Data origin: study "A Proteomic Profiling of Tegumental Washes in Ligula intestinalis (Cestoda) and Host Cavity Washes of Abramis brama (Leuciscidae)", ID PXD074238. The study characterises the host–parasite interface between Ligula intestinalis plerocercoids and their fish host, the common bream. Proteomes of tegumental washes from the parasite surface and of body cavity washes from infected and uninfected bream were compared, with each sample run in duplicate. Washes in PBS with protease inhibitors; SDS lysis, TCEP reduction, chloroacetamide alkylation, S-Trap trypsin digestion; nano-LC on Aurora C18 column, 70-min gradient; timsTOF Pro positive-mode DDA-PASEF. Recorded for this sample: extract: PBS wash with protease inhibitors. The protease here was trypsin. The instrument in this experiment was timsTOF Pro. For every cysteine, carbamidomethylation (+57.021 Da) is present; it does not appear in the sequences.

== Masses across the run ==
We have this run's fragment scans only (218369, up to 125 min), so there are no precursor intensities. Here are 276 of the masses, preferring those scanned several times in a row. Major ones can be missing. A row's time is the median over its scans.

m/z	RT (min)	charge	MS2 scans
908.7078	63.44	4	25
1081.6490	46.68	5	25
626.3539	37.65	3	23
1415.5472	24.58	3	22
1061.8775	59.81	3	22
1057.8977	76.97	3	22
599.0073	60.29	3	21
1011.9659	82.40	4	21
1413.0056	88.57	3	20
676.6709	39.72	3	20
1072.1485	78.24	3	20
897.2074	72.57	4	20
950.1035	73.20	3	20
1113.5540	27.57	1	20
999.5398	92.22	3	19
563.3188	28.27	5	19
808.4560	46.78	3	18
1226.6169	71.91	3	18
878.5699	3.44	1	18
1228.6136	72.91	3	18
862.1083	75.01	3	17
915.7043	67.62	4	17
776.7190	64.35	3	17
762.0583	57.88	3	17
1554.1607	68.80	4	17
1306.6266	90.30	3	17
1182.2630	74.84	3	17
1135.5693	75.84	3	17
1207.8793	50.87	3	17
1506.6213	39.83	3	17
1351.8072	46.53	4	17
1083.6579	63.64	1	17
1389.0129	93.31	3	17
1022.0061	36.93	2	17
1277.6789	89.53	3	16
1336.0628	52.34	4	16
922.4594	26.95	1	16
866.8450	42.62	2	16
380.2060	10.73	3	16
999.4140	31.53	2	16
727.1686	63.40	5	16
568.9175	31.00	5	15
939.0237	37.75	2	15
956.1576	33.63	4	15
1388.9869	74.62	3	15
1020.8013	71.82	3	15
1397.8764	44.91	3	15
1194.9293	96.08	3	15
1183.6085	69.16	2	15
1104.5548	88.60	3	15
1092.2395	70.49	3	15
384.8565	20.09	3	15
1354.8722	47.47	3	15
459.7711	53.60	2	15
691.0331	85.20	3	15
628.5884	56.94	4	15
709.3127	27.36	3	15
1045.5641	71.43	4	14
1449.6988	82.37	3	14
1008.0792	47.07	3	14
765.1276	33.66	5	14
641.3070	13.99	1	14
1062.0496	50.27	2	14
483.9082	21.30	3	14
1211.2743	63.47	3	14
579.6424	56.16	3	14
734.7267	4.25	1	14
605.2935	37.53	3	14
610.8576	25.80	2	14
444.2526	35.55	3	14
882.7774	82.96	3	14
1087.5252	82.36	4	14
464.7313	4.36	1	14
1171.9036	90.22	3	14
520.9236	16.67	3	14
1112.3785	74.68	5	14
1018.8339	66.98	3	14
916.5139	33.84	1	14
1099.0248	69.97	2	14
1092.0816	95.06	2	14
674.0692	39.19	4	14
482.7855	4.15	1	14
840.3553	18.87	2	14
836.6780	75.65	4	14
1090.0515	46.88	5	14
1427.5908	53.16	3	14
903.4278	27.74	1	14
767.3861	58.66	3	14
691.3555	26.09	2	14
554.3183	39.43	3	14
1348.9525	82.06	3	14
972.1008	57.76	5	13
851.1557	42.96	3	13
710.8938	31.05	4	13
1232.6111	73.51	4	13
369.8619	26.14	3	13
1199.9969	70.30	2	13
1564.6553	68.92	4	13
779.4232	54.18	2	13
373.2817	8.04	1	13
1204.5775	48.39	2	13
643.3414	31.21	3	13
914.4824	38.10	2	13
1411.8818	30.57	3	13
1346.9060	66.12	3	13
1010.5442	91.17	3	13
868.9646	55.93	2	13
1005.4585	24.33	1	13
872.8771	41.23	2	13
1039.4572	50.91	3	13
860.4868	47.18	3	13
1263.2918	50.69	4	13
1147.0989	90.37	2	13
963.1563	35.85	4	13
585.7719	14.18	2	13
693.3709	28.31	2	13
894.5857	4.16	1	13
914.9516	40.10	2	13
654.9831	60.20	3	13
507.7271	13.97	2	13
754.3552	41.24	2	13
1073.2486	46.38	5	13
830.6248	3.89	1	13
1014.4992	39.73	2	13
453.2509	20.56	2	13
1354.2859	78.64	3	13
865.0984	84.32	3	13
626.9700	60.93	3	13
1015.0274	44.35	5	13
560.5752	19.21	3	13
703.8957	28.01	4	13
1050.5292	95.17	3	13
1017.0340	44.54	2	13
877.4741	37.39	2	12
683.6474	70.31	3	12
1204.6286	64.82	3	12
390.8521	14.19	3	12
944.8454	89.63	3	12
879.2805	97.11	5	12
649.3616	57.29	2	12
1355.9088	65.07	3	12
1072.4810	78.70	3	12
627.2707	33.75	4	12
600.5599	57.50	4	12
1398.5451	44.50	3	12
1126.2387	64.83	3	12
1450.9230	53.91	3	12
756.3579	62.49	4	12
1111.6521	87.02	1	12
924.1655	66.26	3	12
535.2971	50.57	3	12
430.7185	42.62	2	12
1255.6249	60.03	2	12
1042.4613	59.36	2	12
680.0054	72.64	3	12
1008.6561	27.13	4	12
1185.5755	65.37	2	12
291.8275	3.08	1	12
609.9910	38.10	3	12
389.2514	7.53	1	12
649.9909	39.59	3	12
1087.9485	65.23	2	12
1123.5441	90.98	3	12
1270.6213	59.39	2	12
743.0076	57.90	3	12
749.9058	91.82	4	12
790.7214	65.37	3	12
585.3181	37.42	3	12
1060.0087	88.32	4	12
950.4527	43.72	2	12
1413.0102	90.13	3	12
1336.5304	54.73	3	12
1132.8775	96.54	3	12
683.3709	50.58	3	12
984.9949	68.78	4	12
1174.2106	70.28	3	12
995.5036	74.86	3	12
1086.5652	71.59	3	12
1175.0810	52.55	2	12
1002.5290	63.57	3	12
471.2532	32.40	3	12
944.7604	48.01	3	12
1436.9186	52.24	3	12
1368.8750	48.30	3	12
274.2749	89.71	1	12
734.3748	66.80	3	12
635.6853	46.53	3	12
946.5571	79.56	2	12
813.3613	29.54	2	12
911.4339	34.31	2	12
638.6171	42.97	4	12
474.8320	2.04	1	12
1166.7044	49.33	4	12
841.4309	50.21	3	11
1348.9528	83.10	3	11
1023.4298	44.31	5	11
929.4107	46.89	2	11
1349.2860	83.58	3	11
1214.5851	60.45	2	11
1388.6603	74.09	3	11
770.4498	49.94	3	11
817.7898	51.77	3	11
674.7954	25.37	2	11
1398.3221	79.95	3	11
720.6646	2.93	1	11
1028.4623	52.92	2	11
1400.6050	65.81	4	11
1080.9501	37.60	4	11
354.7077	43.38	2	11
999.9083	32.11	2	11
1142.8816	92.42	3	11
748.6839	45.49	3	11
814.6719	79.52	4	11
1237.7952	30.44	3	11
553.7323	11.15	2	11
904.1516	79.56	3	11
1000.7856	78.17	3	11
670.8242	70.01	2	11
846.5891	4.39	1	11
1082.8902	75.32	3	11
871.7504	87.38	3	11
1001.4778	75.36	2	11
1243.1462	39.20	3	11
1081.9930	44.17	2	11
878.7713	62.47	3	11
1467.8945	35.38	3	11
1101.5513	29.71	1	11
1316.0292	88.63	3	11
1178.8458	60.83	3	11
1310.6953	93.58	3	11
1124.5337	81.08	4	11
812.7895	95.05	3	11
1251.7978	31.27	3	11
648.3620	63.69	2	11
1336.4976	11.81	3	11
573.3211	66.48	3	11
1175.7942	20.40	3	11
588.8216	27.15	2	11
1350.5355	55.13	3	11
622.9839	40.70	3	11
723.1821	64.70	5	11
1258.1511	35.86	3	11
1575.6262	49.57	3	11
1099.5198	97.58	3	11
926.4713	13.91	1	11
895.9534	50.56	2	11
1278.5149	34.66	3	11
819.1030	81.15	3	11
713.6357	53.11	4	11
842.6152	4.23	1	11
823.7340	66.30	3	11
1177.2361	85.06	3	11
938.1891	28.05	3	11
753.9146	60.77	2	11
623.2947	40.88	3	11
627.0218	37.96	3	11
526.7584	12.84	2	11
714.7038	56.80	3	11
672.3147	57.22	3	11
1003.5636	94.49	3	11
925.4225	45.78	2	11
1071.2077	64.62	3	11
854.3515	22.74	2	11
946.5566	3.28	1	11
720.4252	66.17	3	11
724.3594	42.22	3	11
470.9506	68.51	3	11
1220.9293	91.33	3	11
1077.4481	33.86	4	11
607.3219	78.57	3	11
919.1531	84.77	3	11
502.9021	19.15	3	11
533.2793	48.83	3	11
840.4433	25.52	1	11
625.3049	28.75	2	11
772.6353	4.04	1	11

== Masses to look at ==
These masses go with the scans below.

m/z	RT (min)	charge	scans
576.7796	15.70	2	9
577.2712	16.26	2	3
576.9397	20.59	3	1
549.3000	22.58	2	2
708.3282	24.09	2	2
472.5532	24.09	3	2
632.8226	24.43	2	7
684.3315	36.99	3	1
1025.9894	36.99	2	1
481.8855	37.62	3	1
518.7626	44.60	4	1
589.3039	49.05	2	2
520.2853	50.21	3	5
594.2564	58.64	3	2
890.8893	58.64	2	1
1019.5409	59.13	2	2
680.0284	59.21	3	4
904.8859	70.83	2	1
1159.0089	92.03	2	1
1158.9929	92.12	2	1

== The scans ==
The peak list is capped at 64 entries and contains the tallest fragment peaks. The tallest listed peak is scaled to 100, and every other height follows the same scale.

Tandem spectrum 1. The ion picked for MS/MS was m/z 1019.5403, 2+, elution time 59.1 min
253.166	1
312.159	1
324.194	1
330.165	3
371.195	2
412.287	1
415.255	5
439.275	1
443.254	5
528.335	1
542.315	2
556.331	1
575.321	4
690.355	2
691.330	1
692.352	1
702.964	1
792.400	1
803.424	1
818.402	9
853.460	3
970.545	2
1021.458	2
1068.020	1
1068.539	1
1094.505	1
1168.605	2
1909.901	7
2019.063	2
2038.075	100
Top candidate: unidentified

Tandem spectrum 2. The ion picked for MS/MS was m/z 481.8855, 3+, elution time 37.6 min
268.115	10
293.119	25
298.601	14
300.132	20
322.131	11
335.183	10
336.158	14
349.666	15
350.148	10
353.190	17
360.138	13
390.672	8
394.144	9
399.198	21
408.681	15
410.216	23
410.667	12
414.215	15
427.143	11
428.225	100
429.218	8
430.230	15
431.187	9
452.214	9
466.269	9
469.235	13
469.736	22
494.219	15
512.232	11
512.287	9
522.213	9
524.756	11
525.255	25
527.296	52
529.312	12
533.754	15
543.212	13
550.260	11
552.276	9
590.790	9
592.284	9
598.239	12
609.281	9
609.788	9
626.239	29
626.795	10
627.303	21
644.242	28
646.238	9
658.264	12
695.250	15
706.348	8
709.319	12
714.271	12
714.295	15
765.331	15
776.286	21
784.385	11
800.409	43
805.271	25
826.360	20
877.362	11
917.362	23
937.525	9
Top candidate: [Formyl]-YWEHCLVSGHK
Match probability: 90%
Peak labels: 350.148: a2; 360.138: b2-H2O; 410.216: y4-H2O; 428.225: y4; 469.235: y8 2+; 524.756: y9-H2O 2+; 525.255: y9-NH3 2+; 527.296: y5; 533.754: y9 2+; 626.239: b4-H2O; 626.795: y10 2+; 644.242: b4; 800.409: y7; 917.362: b6

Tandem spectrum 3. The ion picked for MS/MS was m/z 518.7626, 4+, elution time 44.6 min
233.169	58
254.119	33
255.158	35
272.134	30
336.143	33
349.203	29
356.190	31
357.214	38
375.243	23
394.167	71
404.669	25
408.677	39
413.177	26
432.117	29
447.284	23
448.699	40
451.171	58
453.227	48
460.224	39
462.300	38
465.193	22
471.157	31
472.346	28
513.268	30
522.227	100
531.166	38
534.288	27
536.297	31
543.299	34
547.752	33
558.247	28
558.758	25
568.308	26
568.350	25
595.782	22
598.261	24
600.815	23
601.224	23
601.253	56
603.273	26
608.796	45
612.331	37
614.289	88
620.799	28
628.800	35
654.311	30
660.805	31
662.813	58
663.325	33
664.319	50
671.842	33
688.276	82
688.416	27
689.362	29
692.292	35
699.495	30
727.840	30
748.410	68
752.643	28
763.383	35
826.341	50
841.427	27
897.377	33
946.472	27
Top candidate: FLMK[Methyl]AE[Methyl]PLAFAHSHECR
Match probability: 35%
Peak labels: 233.169: a2; 357.214: K[Methyl]AE[Methyl] internal; 404.669: y6-NH3 2+; 413.177: y6 2+; 448.699: y7 2+; 522.227: y8 2+; 601.253: y4; 614.289: y10 2+; 654.311: y11-NH3 2+; 662.813: y11 2+; 688.276: y5; 748.410: b6

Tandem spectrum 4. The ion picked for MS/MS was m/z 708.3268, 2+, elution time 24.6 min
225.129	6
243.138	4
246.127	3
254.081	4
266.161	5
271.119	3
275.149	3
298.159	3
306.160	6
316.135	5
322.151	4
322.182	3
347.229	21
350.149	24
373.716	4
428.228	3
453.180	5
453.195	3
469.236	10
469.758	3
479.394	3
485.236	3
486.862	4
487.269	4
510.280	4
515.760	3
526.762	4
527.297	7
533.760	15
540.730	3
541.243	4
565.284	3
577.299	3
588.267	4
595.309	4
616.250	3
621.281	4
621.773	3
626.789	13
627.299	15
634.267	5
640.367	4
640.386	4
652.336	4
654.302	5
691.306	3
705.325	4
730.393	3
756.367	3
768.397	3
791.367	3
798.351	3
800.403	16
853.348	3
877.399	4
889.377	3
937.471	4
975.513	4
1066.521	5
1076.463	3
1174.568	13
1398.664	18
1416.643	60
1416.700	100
Relative to scan 2, this peptide measures about 28.00 Da lighter. Recurring here: scan 2's y4, y5, y7, y8 2+, y9 2+ and y10 2+. Shifted by that mass: that scan's b4 to 616.250, b6 to 889.377.
Top candidate: YWEHCLVSGHK
Match probability: 99%
Peak labels: 266.161: y2-H2O; 322.151: a2; 350.149: b2; 428.228: y4; 469.236: y8 2+; 527.297: y5; 533.760: y9 2+; 616.250: b4; 626.789: y10 2+; 640.386: y6; 800.403: y7; 889.377: b6; 937.471: y8; 1066.521: y9

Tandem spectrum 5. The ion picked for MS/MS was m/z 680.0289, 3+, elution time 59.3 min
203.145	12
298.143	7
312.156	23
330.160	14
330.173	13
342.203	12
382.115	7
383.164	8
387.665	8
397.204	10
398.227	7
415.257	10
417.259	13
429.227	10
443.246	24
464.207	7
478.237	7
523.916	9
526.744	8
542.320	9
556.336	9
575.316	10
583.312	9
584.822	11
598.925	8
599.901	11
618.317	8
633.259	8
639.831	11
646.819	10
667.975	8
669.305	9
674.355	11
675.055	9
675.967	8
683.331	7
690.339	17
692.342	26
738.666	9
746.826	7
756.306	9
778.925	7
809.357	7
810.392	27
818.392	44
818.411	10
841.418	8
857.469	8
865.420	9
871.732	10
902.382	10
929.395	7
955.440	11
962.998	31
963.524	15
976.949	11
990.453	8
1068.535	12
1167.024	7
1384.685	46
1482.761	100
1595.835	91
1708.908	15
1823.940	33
Top candidate: unassigned

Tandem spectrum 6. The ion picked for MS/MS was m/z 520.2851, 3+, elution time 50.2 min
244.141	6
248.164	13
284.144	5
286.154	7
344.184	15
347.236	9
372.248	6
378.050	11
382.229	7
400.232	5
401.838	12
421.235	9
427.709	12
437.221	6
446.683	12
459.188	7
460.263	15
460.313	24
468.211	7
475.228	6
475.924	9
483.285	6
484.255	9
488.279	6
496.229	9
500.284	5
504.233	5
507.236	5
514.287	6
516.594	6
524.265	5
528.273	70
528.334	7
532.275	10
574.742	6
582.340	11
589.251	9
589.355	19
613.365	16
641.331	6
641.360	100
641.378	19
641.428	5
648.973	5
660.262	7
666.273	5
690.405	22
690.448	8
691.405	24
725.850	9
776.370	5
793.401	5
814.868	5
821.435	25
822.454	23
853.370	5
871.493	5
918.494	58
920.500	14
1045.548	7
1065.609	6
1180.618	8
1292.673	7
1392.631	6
Top candidate: ERLELPMTEIVTK
Match probability: 99%
Peak labels: 248.164: y2; 286.154: b2; 344.184: TEI internal; 459.188: PMTE internal; 460.313: y4; 500.284: a4; 514.287: precursor-H2O 3+; 528.273: b4; 589.355: y5; 613.365: a5; 641.360: b5; 690.405: y6; 821.435: y7; 918.494: y8

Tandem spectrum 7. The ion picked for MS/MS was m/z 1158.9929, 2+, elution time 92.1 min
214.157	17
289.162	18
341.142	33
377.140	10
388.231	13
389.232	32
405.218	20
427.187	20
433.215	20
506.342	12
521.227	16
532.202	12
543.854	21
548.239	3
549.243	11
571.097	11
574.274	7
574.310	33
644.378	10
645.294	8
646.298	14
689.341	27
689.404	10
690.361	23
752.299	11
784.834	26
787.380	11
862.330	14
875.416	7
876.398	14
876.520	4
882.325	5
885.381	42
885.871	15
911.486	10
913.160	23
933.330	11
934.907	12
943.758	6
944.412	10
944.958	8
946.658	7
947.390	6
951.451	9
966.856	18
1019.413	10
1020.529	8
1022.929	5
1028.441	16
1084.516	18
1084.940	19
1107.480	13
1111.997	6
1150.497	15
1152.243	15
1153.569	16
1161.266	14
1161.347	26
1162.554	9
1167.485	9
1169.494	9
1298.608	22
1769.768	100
Top candidate: DFGIDPENMFEFWDWVGGR
Match probability: 99%
Peak labels: 289.162: y3; 388.231: y4; 433.215: b4; 548.239: b5; 574.310: y5; 645.294: b6; 689.341: y6; 875.416: y7; 876.398: y14-H2O 2+; 885.381: y14 2+; 1019.413: b9; 1150.497: precursor-NH3 2+; 1298.608: y10; 1769.768: y14

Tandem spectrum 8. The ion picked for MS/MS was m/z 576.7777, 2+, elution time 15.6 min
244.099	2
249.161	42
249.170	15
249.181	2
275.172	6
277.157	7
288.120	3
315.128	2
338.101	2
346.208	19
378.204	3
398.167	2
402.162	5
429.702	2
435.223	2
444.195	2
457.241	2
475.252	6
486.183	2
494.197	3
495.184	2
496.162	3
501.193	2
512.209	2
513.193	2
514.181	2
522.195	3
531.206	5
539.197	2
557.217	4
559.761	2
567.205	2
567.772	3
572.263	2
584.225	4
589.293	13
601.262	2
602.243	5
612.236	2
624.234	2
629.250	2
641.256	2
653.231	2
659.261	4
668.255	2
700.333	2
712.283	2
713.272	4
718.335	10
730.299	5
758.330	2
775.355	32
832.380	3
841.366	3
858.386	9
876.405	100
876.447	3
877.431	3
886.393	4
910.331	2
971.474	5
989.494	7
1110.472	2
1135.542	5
Top candidate: YITGENEAGAK
Match probability: 99%
Peak labels: 249.161: a2; 275.172: y3; 277.157: b2; 288.120: TGE internal; 315.128: NEA internal; 346.208: y4; 378.204: b3; 402.162: TGEN internal; 429.702: y9-H2O 2+; 435.223: b4; 457.241: y5-H2O; 475.252: y5; 567.772: precursor-H2O 2+; 572.263: y6-NH3; 589.293: y6; 700.333: y7-H2O; 718.335: y7; 758.330: y8-NH3; 775.355: y8; 858.386: y9-H2O; 876.405: y9; 971.474: y10-H2O; 989.494: y10

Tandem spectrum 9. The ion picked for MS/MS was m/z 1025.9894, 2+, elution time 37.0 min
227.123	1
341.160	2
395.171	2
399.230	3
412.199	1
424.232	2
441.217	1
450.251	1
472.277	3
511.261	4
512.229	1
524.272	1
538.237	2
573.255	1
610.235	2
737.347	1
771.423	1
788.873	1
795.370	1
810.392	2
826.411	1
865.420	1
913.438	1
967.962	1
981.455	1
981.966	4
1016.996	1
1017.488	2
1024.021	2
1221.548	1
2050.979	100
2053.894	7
Top candidate: YVSSGDKGAAAGESLFVANHA
Match probability: 90%
Peak labels: 341.160: y3; 395.171: y4-NH3; 412.199: y4; 511.261: y5; 737.347: b7; 771.423: y7; 865.420: b9; 981.455: b20 2+; 1016.996: precursor-H2O 2+; 1017.488: precursor-NH3 2+

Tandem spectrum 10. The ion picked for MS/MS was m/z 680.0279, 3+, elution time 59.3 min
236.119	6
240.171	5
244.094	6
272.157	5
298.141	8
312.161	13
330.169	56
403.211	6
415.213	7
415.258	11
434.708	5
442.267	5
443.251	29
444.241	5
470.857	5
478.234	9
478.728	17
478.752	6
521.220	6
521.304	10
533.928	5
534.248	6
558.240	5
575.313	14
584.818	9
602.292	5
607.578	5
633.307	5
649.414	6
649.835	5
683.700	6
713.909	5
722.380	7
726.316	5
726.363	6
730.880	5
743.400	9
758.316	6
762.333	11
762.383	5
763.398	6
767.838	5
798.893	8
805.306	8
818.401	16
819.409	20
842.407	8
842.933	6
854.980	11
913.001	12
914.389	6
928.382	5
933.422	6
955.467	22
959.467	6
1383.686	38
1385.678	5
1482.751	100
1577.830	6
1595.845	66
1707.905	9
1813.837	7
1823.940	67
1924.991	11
Top candidate: unidentified

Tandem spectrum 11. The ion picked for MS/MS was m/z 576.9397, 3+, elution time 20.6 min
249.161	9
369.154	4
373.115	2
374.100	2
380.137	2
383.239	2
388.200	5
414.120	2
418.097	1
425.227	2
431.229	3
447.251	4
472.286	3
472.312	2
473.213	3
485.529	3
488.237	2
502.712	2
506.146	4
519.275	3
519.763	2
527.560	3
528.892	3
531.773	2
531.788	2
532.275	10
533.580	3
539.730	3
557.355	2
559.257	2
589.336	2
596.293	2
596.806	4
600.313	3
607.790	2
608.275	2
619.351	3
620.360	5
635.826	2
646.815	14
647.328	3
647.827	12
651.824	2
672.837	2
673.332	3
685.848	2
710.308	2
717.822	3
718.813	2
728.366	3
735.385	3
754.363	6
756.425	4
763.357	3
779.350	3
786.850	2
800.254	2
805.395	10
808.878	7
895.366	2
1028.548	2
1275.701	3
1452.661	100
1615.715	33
Top candidate: LYCTETRPYNQGAR
Match probability: 99%
Peak labels: 249.161: a2; 431.229: y4; 531.773: y9 2+; 596.293: y10 2+; 646.815: y11 2+; 717.822: y12-H2O 2+; 805.395: y7; 1452.661: y12; 1615.715: y13

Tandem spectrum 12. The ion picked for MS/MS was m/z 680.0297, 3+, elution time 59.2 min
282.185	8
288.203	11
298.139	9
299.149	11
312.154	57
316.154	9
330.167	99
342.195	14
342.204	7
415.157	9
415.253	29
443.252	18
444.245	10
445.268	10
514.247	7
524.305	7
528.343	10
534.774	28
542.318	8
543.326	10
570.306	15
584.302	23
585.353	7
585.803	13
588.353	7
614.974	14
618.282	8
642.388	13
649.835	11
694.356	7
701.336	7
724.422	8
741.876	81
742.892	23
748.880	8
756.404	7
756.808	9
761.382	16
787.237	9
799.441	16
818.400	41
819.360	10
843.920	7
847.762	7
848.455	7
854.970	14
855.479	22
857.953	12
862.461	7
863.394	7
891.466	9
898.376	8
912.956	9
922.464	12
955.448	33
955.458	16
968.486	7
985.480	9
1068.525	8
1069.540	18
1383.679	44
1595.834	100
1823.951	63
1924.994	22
Top candidate: none found

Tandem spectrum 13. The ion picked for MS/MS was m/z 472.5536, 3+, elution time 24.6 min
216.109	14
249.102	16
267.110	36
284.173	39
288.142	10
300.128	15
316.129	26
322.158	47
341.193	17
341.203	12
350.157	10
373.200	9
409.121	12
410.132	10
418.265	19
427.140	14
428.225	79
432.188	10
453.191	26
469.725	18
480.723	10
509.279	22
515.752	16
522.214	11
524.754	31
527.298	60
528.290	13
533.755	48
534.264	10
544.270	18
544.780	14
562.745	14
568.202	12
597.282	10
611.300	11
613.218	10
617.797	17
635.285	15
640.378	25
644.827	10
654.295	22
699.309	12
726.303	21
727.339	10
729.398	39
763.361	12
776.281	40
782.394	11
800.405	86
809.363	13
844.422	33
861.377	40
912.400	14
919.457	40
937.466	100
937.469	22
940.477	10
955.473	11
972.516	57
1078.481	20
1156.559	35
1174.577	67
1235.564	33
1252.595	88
The same neutral mass as scan 4, at another charge and at about the same time. The peaks in common include scan 4's b2, y4, y5, y6, y7, y8 and y9 2+.
Top candidate: YWEHCLVSGHK
Match probability: 99%
Peak labels: 267.110: EH internal; 284.173: y2; 316.129: WE internal; 322.158: a2; 341.193: y3; 350.157: b2; 427.140: EHC internal; 428.225: y4; 453.191: WEH internal; 509.279: y5-H2O; 524.754: y9-H2O 2+; 527.298: y5; 533.755: y9 2+; 613.218: WEHC internal; 617.797: y10-H2O 2+; 635.285: b10 2+; 640.378: y6; 776.281: b5; 782.394: y7-H2O; 800.405: y7; 919.457: y8-H2O; 937.466: y8; 1235.564: y10-NH3; 1252.595: y10

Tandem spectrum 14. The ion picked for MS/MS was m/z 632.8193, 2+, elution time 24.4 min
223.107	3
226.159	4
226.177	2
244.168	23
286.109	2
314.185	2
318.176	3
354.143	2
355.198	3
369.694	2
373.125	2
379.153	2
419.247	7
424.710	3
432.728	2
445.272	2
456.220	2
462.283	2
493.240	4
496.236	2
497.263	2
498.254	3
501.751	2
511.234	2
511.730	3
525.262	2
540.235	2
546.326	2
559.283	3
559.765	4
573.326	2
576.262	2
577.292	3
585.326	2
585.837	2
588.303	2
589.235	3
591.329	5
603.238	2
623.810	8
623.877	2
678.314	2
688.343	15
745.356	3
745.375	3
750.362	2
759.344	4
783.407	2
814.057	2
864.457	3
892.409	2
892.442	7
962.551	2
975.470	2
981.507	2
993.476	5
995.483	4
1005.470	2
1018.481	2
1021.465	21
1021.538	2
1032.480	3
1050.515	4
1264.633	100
Top candidate: YVRPGN[Deamidated]GFEPK
Match probability: 98%
Peak labels: 244.168: y2; 355.198: y3-H2O; 419.247: b3; 493.240: y9-NH3 2+; 501.751: y9 2+; 511.234: b9 2+; 559.283: y5-H2O; 559.765: b10 2+; 577.292: y5; 603.238: PGN[Deamidated]GFE internal; 623.810: precursor-H2O 2+; 688.343: b6; 745.356: b7; 892.442: b8; 993.476: a9; 1021.465: b9; 1264.633: precursor

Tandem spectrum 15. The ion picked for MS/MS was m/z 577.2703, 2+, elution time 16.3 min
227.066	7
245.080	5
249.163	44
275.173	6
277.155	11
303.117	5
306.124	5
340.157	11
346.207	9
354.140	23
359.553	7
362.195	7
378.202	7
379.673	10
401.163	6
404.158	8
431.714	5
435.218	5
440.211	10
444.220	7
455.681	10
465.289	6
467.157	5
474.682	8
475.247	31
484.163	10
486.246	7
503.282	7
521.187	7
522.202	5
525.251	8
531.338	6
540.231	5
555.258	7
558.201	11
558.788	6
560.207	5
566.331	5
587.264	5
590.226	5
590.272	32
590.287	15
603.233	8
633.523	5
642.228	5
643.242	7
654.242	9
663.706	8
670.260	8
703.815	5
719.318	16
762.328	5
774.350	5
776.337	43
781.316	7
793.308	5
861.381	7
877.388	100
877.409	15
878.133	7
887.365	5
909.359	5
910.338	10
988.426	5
Compared with scan 8, the neutral mass is about 0.99 Da heavier. Shared peaks include that scan's b2, b3, b4, y3, y4 and y5. Moved by the same mass: scan 8's y6 to 590.272, y7 to 719.318, y8 to 776.337, y9 to 877.388.
Top candidate: YITGEN[Deamidated]EAGAK
Match probability: 99%
Peak labels: 249.163: a2; 275.173: y3; 277.155: b2; 346.207: y4; 378.202: b3; 379.673: y8-H2O 2+; 435.218: b4; 475.247: y5; 590.272: y6; 719.318: y7; 776.337: y8; 877.388: y9

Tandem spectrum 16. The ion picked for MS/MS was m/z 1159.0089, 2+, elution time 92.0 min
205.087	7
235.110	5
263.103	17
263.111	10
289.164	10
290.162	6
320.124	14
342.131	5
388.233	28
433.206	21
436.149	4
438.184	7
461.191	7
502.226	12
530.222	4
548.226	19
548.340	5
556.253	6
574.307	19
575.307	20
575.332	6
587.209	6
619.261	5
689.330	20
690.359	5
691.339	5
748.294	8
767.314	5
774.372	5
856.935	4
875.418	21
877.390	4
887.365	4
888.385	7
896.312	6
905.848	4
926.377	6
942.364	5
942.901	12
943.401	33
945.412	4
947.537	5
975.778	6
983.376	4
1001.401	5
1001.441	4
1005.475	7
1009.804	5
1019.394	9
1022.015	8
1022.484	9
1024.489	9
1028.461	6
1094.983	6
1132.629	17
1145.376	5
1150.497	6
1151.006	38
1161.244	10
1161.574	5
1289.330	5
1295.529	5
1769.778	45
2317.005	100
The same precursor as scan 7 and at about the same time. Shared peaks include that scan's b5, b9, y3, y4, y5, y6, y7 and y14.
Top candidate: DFGIDPENMFEFWDWVGGR
Match probability: 99%
Peak labels: 235.110: a2; 263.103: b2; 289.164: y3; 320.124: b3; 342.131: DPE internal; 388.233: y4; 433.206: b4; 530.222: b5-H2O; 548.226: b5; 574.307: y5; 689.330: y6; 748.294: PENMFE internal; 875.418: y7; 888.385: b8; 942.901: y15 2+; 1001.401: b9-H2O; 1005.475: y8-NH3; 1019.394: b9; 1022.484: y8; 1150.497: precursor-NH3 2+; 1295.529: b11; 1769.778: y14; 2317.005: precursor

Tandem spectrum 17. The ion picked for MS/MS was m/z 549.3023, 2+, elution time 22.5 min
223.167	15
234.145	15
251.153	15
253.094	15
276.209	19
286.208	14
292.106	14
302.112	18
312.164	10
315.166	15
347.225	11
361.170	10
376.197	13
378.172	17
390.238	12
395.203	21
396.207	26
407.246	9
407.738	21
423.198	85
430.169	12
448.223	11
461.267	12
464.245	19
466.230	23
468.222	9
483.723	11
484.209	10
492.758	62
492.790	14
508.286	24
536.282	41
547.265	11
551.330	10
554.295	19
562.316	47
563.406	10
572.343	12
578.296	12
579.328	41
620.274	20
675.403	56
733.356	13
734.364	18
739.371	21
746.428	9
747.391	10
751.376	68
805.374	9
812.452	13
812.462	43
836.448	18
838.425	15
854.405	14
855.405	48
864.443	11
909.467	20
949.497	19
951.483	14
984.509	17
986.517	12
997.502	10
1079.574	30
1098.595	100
Top candidate: LGDHITNLSK
Match probability: 99%
Peak labels: 234.145: y2; 315.166: NLS internal; 347.225: y3; 376.197: b7 2+; 395.203: a4; 423.198: b4; 461.267: y4; 464.245: y8 2+; 492.758: y9 2+; 508.286: a5; 536.282: b5; 562.316: y5; 675.403: y6; 733.356: b7-H2O; 751.376: b7; 812.462: y7; 864.443: b8; 909.467: y8-H2O; 951.483: b9; 984.509: y9

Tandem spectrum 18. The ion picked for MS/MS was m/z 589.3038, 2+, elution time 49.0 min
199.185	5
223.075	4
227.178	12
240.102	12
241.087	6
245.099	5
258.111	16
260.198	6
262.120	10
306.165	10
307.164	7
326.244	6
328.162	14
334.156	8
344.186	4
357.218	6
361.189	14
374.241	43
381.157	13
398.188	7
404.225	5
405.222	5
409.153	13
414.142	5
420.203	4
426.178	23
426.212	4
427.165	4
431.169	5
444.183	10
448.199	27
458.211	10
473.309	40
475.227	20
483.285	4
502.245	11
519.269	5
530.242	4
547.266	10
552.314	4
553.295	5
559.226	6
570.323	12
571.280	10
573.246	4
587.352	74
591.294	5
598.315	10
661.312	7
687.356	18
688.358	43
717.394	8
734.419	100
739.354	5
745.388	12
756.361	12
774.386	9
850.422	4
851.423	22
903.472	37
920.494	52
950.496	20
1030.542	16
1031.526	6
Top candidate: EQWFNVNLK
Match probability: 99%
Peak labels: 240.102: b2-H2O; 258.111: b2; 260.198: y2; 262.120: FN internal; 328.162: NVN internal; 334.156: WF internal; 357.218: y3-NH3; 361.189: FNV internal; 374.241: y3; 426.178: b3-H2O; 427.165: b3-NH3; 444.183: b3; 448.199: WFN internal; 473.309: y4; 475.227: FNVN internal; 547.266: WFNV internal; 570.323: y5-NH3; 573.246: b4-H2O; 587.352: y5; 717.394: y6-NH3; 734.419: y6; 903.472: y7-NH3; 920.494: y7; 1031.526: y8-NH3

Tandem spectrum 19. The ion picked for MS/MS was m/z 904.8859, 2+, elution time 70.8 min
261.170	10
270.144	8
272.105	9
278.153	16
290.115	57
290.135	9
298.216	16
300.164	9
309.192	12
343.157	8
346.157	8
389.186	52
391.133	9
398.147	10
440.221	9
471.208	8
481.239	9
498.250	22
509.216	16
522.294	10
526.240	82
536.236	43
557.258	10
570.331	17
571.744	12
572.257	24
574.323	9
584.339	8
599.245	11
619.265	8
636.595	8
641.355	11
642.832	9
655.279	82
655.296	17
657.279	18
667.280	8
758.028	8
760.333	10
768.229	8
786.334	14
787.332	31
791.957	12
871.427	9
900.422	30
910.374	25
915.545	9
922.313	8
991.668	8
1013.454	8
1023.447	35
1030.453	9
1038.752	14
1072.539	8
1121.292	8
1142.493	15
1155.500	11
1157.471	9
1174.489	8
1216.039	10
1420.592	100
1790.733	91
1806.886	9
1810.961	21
Top candidate: [Formyl]-FNVHEMLNEMEEMK
Match probability: 90%
Peak labels: 272.105: b2-H2O; 278.153: y2; 290.115: b2; 389.186: b3; 398.147: HEM internal; 509.216: b4-NH3; 526.240: b4; 536.236: y4; 571.744: b9 2+; 655.279: b5; 667.280: y5; 760.333: y12 2+; 786.334: b6; 910.374: y7; 1013.454: b8; 1023.447: y8; 1142.493: b9; 1420.592: y11

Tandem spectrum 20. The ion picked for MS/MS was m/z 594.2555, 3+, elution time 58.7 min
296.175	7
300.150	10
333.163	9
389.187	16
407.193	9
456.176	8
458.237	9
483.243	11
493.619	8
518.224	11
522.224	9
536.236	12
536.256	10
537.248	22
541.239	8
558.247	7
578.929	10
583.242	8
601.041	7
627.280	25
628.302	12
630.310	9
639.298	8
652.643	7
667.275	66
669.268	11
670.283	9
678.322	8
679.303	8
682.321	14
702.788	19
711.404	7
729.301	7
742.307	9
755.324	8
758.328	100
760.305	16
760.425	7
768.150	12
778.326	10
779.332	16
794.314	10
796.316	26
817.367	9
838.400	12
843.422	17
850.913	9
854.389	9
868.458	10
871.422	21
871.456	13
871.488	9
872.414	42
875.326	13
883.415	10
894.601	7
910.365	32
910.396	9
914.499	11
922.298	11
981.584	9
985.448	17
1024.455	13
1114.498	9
Relative to scan 19, the neutral mass is about 28.01 Da lighter. The peaks in common include that scan's y4, y5 and y7. Shifted by that mass: scan 19's b5 to 627.280, b6 to 758.328, b8 to 985.448, b9 to 1114.498.
Top candidate: FNVHEMLNEMEEMK
Match probability: 99%
Peak labels: 389.187: y3-H2O; 407.193: y3; 518.224: y4-H2O; 536.236: y4; 627.280: b5; 667.275: y5; 758.328: b6; 778.326: y6-H2O; 796.316: y6; 817.367: y13 2+; 854.389: b7-NH3; 871.422: b7; 910.365: y7; 985.448: b8; 1114.498: b9

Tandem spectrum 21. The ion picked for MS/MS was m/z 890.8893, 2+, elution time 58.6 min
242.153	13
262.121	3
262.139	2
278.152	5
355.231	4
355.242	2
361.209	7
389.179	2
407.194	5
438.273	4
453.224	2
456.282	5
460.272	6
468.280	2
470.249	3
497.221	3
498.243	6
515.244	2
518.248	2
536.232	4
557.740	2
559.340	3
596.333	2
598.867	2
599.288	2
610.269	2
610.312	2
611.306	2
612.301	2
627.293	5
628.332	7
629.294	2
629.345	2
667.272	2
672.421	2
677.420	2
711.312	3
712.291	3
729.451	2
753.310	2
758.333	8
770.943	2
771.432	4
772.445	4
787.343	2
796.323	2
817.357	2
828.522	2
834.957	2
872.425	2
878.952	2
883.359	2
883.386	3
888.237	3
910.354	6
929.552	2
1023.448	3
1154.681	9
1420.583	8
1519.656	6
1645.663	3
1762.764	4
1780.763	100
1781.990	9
The same neutral mass as scan 20, at another charge and at about the same time. Recurring here: scan 20's b5, b6, y3, y4, y5, y6, y7 and y13 2+.
Top candidate: FNVHEMLNEMEEMK
Match probability: 99%
Peak labels: 262.121: b2; 278.152: y2; 389.179: y3-H2O; 407.194: y3; 470.249: a4; 498.243: b4; 536.232: y4; 599.288: a5; 610.269: b5-NH3; 627.293: b5; 667.272: y5; 758.333: b6; 796.323: y6; 817.357: y13 2+; 910.354: y7; 1023.448: y8; 1420.583: y11; 1519.656: y12; 1780.763: precursor

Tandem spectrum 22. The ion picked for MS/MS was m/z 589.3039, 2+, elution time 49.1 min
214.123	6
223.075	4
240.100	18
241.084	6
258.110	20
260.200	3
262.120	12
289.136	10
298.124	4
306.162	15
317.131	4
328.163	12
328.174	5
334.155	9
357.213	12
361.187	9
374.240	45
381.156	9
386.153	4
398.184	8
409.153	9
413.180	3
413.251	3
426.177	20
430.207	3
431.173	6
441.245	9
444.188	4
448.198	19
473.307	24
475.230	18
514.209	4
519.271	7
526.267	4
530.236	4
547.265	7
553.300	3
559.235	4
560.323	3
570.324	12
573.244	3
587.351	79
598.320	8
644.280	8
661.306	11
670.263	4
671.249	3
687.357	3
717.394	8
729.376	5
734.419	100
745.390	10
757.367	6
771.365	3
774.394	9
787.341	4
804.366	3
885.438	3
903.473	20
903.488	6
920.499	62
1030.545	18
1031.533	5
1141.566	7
Same precursor as scan 18 and at about the same time. The peaks in common include scan 18's b2, b3, y2, y3, y4, y5, y6 and y7.
Top candidate: EQWFNVNLK
Match probability: 99%
Peak labels: 240.100: b2-H2O; 241.084: b2-NH3; 258.110: b2; 260.200: y2; 262.120: FN internal; 306.162: WF-CO internal; 328.163: NVN internal; 334.155: WF internal; 357.213: y3-NH3; 361.187: FNV internal; 374.240: y3; 426.177: b3-H2O; 441.245: NVNL internal; 444.188: b3; 448.198: WFN internal; 473.307: y4; 475.230: FNVN internal; 547.265: WFNV internal; 570.324: y5-NH3; 573.244: b4-H2O; 587.351: y5; 717.394: y6-NH3; 734.419: y6; 787.341: b6-NH3; 804.366: b6; 903.473: y7-NH3; 920.499: y7; 1031.533: y8-NH3

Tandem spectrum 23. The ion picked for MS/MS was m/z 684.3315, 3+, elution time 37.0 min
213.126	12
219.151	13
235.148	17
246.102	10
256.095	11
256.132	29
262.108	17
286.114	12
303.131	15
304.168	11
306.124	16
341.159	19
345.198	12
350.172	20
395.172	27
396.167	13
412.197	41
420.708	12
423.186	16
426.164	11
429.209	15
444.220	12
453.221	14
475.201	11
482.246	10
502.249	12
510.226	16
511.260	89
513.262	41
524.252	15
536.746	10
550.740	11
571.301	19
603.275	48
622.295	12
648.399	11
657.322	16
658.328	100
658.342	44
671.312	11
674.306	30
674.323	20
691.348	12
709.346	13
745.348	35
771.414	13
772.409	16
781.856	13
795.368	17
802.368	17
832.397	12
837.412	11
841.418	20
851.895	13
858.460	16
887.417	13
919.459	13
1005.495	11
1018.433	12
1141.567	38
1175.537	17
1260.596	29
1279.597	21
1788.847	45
Same neutral mass as scan 9, in a different charge state and at about the same time. Shared peaks include that scan's y3, y4, y5 and y7.
Top candidate: YVSSGDKGAAAGESLFVANHA
Match probability: 90%
Peak labels: 235.148: a2; 256.132: y5 2+; 341.159: y3; 350.172: b3; 395.172: y4-NH3; 412.197: y4; 511.260: y5; 658.328: y6; 771.414: y7; 841.418: y8-NH3; 858.460: y8; 1175.537: b13-H2O; 1788.847: y19

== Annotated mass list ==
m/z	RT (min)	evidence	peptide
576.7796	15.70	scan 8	YITGENEAGAK
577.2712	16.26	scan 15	YITGEN[Deamidated]EAGAK
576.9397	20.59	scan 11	LYCTETRPYNQGAR
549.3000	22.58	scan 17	LGDHITNLSK
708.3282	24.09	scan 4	YWEHCLVSGHK
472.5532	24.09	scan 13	YWEHCLVSGHK
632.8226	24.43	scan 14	YVRPGN[Deamidated]GFEPK
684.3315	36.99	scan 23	YVSSGDKGAAAGESLFVANHA
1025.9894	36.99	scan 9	YVSSGDKGAAAGESLFVANHA
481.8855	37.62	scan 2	[Formyl]-YWEHCLVSGHK
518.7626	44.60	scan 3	FLMK[Methyl]AE[Methyl]PLAFAHSHECR (only a guess)
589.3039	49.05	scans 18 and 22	EQWFNVNLK
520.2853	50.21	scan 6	ERLELPMTEIVTK
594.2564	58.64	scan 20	FNVHEMLNEMEEMK
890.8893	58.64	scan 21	FNVHEMLNEMEEMK
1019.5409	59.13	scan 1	not assigned
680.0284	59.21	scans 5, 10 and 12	not assigned
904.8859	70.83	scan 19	[Formyl]-FNVHEMLNEMEEMK
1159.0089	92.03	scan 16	DFGIDPENMFEFWDWVGGR
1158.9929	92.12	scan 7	DFGIDPENMFEFWDWVGGR